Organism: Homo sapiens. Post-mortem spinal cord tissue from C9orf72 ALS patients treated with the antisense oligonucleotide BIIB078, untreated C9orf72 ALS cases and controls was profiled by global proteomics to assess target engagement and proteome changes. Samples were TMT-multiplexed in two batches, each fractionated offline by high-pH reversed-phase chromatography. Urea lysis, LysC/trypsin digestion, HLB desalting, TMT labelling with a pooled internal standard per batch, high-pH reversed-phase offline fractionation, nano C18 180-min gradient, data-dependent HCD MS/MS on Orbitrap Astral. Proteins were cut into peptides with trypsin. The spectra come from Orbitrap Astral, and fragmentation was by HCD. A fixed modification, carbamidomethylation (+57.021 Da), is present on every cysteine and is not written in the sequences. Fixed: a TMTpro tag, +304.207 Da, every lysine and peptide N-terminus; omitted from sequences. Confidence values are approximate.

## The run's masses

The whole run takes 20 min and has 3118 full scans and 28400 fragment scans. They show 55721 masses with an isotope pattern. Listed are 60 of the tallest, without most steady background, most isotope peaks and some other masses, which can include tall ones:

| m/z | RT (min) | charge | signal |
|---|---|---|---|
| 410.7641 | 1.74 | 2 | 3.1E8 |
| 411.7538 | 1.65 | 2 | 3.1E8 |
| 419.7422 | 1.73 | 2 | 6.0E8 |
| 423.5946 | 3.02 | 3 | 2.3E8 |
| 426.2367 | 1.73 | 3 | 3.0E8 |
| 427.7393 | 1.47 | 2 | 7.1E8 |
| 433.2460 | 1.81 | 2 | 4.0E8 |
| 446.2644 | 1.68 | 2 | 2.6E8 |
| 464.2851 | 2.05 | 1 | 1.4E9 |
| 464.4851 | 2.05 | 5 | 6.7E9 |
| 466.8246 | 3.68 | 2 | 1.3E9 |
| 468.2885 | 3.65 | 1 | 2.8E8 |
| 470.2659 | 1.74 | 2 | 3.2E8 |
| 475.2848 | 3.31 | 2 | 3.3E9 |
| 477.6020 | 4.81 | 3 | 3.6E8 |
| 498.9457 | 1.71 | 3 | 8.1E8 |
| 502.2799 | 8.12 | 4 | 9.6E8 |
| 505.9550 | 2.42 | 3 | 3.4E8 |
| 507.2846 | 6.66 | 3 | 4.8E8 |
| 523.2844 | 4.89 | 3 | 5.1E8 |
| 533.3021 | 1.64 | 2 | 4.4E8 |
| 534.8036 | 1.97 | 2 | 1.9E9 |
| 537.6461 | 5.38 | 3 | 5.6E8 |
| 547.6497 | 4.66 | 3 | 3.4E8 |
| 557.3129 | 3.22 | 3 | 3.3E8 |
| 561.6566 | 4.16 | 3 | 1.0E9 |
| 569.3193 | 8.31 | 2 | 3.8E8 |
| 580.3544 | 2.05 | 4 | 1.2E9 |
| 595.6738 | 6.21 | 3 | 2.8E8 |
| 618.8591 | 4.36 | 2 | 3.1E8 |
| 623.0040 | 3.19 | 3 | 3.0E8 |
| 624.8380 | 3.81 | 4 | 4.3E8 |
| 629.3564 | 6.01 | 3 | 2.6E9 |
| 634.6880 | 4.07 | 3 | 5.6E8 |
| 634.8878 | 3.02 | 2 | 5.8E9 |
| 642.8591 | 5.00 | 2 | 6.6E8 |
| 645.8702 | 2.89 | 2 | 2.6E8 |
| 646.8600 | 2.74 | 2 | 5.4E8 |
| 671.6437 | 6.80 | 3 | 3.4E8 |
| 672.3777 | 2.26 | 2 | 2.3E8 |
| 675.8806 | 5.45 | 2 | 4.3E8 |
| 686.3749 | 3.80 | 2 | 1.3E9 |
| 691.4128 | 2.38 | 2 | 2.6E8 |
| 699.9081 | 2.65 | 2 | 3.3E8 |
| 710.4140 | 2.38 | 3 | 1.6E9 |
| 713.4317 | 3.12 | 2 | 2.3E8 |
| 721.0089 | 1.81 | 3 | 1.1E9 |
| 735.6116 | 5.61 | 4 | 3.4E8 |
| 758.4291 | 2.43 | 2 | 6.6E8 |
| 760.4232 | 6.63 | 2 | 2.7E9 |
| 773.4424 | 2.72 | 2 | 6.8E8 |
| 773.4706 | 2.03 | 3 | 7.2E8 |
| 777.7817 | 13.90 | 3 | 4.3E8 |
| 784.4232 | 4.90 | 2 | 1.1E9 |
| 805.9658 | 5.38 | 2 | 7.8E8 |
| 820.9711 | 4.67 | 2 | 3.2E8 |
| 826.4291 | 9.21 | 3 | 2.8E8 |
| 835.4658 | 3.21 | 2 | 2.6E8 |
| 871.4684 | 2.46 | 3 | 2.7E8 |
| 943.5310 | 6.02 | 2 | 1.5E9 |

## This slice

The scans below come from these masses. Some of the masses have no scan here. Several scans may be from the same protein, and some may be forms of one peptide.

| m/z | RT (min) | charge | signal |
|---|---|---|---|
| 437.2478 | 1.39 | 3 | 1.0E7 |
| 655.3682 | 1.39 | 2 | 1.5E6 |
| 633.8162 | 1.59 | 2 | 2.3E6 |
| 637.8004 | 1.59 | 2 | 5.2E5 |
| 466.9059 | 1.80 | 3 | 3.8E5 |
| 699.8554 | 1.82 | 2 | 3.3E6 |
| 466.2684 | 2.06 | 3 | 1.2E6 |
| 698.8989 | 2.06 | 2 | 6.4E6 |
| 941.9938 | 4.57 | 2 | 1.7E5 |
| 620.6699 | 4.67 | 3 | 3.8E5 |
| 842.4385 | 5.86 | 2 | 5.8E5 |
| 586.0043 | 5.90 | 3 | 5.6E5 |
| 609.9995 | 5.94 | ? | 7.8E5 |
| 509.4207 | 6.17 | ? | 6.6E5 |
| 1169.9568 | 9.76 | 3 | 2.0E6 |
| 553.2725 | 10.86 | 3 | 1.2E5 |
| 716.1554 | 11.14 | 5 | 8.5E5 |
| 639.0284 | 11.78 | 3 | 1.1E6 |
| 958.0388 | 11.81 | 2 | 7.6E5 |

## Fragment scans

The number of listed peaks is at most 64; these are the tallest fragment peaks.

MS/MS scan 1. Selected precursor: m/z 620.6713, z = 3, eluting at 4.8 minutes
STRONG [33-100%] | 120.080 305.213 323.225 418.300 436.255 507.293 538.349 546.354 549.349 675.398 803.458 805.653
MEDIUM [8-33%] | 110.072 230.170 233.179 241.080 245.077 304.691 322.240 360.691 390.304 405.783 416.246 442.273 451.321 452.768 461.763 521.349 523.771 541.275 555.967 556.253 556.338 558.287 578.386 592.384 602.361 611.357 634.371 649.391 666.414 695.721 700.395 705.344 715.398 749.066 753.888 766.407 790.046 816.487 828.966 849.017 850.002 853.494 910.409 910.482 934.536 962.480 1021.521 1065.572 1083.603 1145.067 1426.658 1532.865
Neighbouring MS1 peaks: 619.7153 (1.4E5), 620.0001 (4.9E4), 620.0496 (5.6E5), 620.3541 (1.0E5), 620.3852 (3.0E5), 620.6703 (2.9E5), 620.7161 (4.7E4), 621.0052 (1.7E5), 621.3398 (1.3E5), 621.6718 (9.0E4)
ID: LQEQFDEQSK (0.99)
Source protein: Golgin subfamily B member 1 (GOLGB1, Q14789)
Interpreted peaks: 803.458 is b4 | 418.300 is b1 | 538.349 is y2 | 546.354 is b2 | 120.080 is Imm-F | 675.398 is b3 | 305.213 is whole tag | 1065.572 is b6 | 451.321 is y1 | 666.414 is y3 | 649.391 is y3-NH3 | 390.304 is a1 | 910.482 is y5

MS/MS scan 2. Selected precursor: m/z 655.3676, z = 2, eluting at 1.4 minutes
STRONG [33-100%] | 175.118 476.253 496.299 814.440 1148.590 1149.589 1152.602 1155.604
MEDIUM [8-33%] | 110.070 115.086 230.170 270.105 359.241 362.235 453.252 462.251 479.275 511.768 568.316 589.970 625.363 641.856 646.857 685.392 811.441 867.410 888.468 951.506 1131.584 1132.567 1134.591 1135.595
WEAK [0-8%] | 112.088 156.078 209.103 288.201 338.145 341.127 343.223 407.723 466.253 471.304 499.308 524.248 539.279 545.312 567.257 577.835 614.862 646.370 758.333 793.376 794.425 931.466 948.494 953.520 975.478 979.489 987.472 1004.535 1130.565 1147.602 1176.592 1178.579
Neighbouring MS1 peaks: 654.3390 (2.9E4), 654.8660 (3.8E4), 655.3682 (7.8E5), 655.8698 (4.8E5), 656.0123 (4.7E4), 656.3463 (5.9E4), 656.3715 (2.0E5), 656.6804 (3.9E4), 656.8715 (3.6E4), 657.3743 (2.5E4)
ID: GHSVEHALR (0.99)
Source protein: Heat shock 70 kDa protein 12A (HSPA12A, O43301)
Interpreted peaks: 496.299 is y4 | 476.253 is b6²⁺ | 814.440 is b5 | 175.118 is y1 | 511.768 is b7²⁺ | 359.241 is y3 | 362.235 is b1 | 646.857 is precursor-NH3²⁺ | 568.316 is b8²⁺ | 951.506 is b6 | 685.392 is b4 | 110.070 is Imm-H | 479.275 is y4-NH3 | 811.441 is y7 | 646.370 is precursor-H2O²⁺ | 471.304 is a2 | 288.201 is y2 | 407.723 is b5²⁺ | 338.145 is internal-EHA | 948.494 is y8 | 794.425 is y7-NH3 | 112.088 is Imm-R-NH3 | 931.466 is y8-NH3 | 1004.535 is b7-H2O

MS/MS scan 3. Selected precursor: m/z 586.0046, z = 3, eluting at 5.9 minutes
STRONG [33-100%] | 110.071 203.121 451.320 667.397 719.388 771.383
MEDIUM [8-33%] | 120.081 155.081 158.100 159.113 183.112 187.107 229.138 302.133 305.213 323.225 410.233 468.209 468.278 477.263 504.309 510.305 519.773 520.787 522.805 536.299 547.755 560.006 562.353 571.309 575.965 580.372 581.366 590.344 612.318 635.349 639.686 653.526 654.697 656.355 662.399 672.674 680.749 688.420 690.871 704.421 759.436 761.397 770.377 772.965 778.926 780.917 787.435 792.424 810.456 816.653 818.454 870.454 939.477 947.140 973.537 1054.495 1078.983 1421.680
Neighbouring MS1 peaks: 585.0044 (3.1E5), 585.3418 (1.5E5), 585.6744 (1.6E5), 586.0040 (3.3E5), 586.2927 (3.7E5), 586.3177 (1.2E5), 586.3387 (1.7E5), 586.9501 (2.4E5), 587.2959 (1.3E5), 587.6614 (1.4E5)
ID: GDLEVATVSEK (0.99)
Source protein: Isoform 3 of CAP-Gly domain-containing linker protein 1 (CLIP1, P30622-2)
Interpreted peaks: 719.388 is b4 | 667.397 is y3 | 451.320 is y1 | 590.344 is b3 | 818.454 is b5 | 562.353 is a3 | 477.263 is b2 | 305.213 is whole tag | 580.372 is y2 | 510.305 is y7-H2O²⁺

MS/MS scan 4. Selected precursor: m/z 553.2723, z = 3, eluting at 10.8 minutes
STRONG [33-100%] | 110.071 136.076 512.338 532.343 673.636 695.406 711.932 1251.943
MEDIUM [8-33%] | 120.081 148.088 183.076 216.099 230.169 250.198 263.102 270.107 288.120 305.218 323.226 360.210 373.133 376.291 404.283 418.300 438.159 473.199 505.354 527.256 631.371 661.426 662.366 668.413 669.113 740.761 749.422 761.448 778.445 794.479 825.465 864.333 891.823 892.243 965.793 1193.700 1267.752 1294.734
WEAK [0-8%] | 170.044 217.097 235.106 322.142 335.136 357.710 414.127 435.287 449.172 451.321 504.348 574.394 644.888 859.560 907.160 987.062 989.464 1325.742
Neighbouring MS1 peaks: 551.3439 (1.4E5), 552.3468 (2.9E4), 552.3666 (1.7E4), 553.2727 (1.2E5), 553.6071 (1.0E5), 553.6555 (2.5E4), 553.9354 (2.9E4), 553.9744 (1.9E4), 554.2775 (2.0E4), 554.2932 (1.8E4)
ID: LNYVFDEGEANT(-h2o) (0.35); alternatively LNYVFDE(-h2o)GEANT (0.20); alternatively LNYVFDEGE(-h2o)ANT (0.15); alternatively LNYVFD(-h2o)EGEANT (0.10); alternatively another sequence or form (0.20)
Source protein: PI-PLC X domain-containing protein 3 (PLCXD3, Q63HM9)
Interpreted peaks (best match): 532.343 is b2 | 136.076 is Imm-Y | 695.406 is b3 | 120.081 is Imm-F | 864.333 is y8 | 418.300 is b1 | 216.099 is y2 | 794.479 is b4 | 473.199 is y5 | 270.107 is y3-NH3 | 504.348 is a2

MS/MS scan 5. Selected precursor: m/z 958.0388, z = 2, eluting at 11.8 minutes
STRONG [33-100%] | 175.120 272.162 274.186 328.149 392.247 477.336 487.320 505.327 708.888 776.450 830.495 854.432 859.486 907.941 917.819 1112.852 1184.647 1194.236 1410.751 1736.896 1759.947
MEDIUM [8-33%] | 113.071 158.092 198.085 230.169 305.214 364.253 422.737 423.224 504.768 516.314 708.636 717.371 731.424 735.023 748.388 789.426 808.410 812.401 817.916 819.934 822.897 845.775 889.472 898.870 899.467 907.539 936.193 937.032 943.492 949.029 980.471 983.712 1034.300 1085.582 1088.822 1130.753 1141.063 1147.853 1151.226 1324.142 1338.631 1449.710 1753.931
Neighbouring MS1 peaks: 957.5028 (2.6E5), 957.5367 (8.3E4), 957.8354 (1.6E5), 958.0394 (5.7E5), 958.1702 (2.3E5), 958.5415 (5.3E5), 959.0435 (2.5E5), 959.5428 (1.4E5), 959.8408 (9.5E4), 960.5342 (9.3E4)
ID: SLPEVPETIELEVR (0.99)
Source protein: Basement membrane-specific heparan sulfate proteoglycan core protein (HSPG2, P98160)
Interpreted peaks: 392.247 is b1 | 477.336 is a2 | 1410.751 is y12 | 830.495 is b5 | 175.120 is y1 | 487.320 is b2-H2O | 505.327 is b2 | 1184.647 is y10 | 328.149 is internal-PET | 274.186 is y2 | 859.486 is y7 | 364.253 is a1 | 158.092 is y1-NH3 | 949.029 is precursor-H2O²⁺ | 516.314 is y4 | 1085.582 is y9 | 305.214 is whole tag | 731.424 is b4 | 423.224 is internal-PEVP

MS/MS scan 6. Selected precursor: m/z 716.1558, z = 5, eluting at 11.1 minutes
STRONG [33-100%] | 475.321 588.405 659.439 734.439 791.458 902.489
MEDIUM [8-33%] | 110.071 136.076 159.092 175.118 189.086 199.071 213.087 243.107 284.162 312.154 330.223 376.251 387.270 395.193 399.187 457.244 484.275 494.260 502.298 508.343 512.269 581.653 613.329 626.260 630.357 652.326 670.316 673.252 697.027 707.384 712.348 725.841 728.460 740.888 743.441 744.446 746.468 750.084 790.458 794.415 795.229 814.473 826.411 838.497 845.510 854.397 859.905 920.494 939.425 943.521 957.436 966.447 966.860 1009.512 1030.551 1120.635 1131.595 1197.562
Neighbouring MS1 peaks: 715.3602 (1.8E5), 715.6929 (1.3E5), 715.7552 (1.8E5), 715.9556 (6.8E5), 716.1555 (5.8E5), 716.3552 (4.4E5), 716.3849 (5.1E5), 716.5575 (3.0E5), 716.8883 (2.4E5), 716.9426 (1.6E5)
ID: AVLASMDNENMHTPDIGGQGTTSEAIQDVIR picked at isotope +2 (0.98)
Source protein: Isocitrate dehydrogenase [NAD] subunit gamma, mitochondrial (IDH3G, P51553)
Interpreted peaks: 475.321 is b2 | 588.405 is b3 | 659.439 is b4 | 1131.595 is y10 | 814.473 is y7 | 746.468 is b5 | 387.270 is y3 | 175.118 is y1 | 630.357 is y5 | 744.446 is y6 iso1 | 859.905 is b13²⁺ | 110.071 is Imm-H | 376.251 is b1 | 743.441 is y6 | 957.436 is b15-NH3²⁺ | 943.521 is y8 | 502.298 is y4 | 613.329 is y5-NH3 | 728.460 is b5-H2O | 243.107 is internal-GGQ | 712.348 is precursor-NH3⁵⁺ | 1030.551 is y9

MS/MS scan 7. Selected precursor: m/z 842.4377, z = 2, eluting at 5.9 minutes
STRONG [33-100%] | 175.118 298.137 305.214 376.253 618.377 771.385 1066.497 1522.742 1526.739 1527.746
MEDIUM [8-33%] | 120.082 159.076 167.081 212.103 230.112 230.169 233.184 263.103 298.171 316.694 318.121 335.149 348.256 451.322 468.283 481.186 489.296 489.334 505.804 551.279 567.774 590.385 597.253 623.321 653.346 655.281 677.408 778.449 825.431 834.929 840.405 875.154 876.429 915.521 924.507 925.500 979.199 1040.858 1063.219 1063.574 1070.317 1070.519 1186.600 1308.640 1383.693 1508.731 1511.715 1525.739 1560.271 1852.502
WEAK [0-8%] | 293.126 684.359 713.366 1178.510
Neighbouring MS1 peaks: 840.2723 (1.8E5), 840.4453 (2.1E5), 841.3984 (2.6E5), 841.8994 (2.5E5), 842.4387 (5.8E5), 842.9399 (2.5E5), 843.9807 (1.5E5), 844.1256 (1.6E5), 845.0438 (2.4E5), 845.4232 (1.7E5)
ID: ALEPEAASIYCR (0.99)
Source protein: Heat shock 70 kDa protein 12A (HSPA12A, O43301)
Interpreted peaks: 1066.497 is y9 | 618.377 is b3 | 175.118 is y1 | 376.253 is b1 | 298.137 is internal-PEA | 305.214 is whole tag | 840.405 is y7 | 318.121 is y2-NH3 | 348.256 is a1 | 212.103 is internal-AAS-H2O | 489.334 is b2 | 1308.640 is y11 | 915.521 is b6 | 481.186 is y3-NH3 | 230.112 is internal-AAS | 590.385 is a3 | 335.149 is y2 | 1178.510 is y10-NH3

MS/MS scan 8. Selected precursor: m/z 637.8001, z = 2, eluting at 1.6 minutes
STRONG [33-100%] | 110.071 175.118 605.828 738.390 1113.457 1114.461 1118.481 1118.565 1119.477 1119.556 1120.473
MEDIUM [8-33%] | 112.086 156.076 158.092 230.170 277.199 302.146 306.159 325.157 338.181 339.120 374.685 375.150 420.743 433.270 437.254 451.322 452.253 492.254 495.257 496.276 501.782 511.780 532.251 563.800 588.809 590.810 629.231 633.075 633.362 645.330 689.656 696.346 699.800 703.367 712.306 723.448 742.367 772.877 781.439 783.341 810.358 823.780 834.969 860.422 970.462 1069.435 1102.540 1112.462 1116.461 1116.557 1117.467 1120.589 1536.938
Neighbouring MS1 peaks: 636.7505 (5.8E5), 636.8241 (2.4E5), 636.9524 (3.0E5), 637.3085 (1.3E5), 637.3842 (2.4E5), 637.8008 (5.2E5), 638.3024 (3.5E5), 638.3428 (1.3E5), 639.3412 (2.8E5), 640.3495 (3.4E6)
ID: CSCAPGYR (0.90)
Source protein: Isoform 2 of Latent-transforming growth factor beta-binding protein 4 (LTBP4, Q8N2S1-2) (or a close relative)
Interpreted peaks: 175.118 is y1 | 712.306 is b3 | 783.341 is b4 | 492.254 is y4 | 810.358 is y7 | 112.086 is Imm-R-NH3 | 437.254 is a1 | 158.092 is y1-NH3 | 338.181 is y2

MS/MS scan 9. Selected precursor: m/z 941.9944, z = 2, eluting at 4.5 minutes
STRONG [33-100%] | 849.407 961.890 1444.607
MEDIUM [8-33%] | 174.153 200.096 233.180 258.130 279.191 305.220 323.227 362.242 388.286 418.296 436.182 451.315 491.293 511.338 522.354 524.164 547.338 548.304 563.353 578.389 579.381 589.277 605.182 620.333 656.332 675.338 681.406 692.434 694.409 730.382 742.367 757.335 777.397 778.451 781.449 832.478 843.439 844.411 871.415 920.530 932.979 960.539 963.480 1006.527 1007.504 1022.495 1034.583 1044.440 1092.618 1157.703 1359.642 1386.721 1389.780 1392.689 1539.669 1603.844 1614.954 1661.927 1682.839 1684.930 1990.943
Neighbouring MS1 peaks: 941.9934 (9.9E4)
ID: WEGGDPGVSN(deam)QK (0.95)
Source protein: Heat shock 70 kDa protein 12A (HSPA12A, O43301)
Interpreted peaks: 849.407 is b5 | 1034.583 is y7 | 491.293 is b1 | 451.315 is y1 | 579.381 is y2 | 694.409 is y3 | 1392.689 is y11 | 781.449 is y4 | 932.979 is precursor-H2O²⁺ | 620.333 is b2

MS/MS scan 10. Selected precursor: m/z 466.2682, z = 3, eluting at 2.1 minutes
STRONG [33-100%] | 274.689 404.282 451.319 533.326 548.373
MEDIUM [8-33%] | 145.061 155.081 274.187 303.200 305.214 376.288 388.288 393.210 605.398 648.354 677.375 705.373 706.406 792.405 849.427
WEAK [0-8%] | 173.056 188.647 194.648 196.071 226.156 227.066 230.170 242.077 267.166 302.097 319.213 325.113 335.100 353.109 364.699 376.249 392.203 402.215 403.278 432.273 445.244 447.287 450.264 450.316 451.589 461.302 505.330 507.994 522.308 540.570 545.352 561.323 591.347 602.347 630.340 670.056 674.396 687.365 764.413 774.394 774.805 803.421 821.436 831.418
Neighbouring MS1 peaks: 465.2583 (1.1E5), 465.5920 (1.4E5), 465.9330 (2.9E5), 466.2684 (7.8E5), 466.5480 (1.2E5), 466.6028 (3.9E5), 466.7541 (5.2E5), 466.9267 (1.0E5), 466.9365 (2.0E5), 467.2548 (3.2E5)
ID: VEN(deam)GSGPK (0.99)
Source protein: Basement membrane-specific heparan sulfate proteoglycan core protein (HSPG2, P98160)
Interpreted peaks: 274.689 is y2²⁺ | 451.319 is y1 | 404.282 is b1 | 548.373 is y2 | 533.326 is b2 | 849.427 is b6 | 303.200 is y3²⁺ | 705.373 is b4 | 792.405 is b5 | 305.214 is whole tag | 648.354 is b3 | 677.375 is a4 | 605.398 is y3 | 145.061 is internal-GS | 376.288 is a1 | 155.081 is internal-GP | 774.394 is b5-H2O | 764.413 is a5 | 687.365 is b4-H2O | 505.330 is a2 | 821.436 is a6 | 831.418 is b6-H2O | 630.340 is b3-H2O | 173.056 is internal-N(deam)G | 302.097 is internal-EN(deam)G

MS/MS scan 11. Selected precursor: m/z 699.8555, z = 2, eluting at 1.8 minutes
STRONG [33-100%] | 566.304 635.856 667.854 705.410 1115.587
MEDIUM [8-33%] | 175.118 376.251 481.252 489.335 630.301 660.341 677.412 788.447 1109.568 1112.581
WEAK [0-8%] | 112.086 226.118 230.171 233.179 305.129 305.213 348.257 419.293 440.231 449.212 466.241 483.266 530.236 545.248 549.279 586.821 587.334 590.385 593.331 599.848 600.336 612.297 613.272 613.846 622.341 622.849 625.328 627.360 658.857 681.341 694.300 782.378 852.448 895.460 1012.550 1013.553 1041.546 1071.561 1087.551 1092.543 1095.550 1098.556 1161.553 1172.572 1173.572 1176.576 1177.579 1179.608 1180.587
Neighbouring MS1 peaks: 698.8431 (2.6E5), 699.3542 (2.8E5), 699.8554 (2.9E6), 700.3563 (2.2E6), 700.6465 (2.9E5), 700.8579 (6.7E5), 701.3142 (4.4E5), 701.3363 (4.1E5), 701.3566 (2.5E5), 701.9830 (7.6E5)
ID: ALTDM(ox)PQM(ox)R (0.99)
Source protein: Fibrinogen alpha chain (FGA, P02671)
Interpreted peaks: 705.410 is b4 | 667.854 is precursor-CH4SO²⁺ | 630.301 is y5-CH4SO | 175.118 is y1 | 677.412 is a4 | 376.251 is b1 | 489.335 is b2 | 788.447 is b5-CH4SO | 483.266 is y4-CH4SO | 852.448 is b5 | 305.213 is whole tag | 348.257 is a1 | 1013.553 is b7-CH4SO | 694.300 is y5 | 590.385 is b3 | 112.086 is Imm-R-NH3 | 530.236 is y4-NH3 | 305.129 is y2-NH3

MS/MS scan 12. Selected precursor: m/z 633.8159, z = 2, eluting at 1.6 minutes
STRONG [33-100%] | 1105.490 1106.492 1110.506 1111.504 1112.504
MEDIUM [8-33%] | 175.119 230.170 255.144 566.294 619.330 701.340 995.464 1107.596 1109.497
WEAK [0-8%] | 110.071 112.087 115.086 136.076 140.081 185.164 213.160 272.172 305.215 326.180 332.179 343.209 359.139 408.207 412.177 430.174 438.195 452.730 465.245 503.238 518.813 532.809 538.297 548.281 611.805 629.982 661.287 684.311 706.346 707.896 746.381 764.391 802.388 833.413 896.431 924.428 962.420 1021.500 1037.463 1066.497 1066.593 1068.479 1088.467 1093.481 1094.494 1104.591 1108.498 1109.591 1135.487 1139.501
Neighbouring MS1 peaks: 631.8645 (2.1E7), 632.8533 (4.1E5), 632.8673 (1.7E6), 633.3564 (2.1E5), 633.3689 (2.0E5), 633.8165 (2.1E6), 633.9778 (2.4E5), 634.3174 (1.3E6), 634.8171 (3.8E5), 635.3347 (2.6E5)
ID: CTPTCAPR (0.99)
Source protein: Isoform 2 of Latent-transforming growth factor beta-binding protein 4 (LTBP4, Q8N2S1-2)
Interpreted peaks: 566.294 is b2 | 255.144 is y2-NH3 | 701.340 is y6 | 175.119 is y1 | 995.464 is b6 | 465.245 is b1 | 548.281 is b2-H2O | 802.388 is y7 | 343.209 is y3 | 924.428 is b5 | 112.087 is Imm-R-NH3 | 684.311 is y6-NH3 | 764.391 is b4 | 430.174 is internal-PTCA | 896.431 is a5 | 305.215 is whole tag | 326.180 is y3-NH3 | 746.381 is b4-H2O | 272.172 is y2 | 538.297 is a2 | 359.139 is internal-PTC | 503.238 is y4

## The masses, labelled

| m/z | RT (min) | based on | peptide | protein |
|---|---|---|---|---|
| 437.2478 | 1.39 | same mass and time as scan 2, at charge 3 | GHSVEHALR | HSPA12A |
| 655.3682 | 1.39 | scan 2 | GHSVEHALR | HSPA12A |
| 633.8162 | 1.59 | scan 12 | CTPTCAPR | LTBP4 |
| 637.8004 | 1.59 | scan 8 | CSCAPGYR | LTBP4 (or a close relative) |
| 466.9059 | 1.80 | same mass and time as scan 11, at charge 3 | ALTDM(ox)PQM(ox)R | FGA |
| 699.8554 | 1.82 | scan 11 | ALTDM(ox)PQM(ox)R | FGA |
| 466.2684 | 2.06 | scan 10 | VEN(deam)GSGPK | HSPG2 |
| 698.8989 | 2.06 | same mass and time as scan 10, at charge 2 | VEN(deam)GSGPK | HSPG2 |
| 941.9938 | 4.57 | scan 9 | WEGGDPGVSN(deam)QK | HSPA12A |
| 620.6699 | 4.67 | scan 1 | LQEQFDEQSK | GOLGB1 |
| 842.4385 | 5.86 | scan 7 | ALEPEAASIYCR | HSPA12A |
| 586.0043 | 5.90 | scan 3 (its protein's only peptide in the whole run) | GDLEVATVSEK | CLIP1 (rests on one peptide) |
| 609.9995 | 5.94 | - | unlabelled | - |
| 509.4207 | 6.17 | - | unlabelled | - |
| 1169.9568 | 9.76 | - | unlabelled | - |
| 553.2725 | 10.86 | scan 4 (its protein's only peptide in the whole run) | LNYVFDEGEANT(-h2o) (site uncertain) | PLCXD3 (rests on one peptide) |
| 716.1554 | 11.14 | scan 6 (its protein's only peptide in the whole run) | AVLASMDNENMHTPDIGGQGTTSEAIQDVIR picked at isotope +2 | IDH3G (rests on one peptide) |
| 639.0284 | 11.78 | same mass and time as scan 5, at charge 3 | SLPEVPETIELEVR | HSPG2 |
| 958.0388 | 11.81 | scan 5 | SLPEVPETIELEVR | HSPG2 |

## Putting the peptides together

- Scans 2, 7 and 9: 3 peptides of Heat shock 70 kDa protein 12A (HSPA12A, O43301). These scans cover residues 87-98, 236-247 and 418-426 of its 675 residues.
- Scans 5 and 10: 2 peptides of Basement membrane-specific heparan sulfate proteoglycan core protein (HSPG2, P98160). These scans cover residues 2119-2126 and 4222-4235 of its 4391 residues.
- Scans 8 and 12: 2 peptides of Isoform 2 of Latent-transforming growth factor beta-binding protein 4 (LTBP4, Q8N2S1-2). These scans cover residues 54-61 and 793-800 of its 1557 residues. 1 of the peptides could also come from a close relative.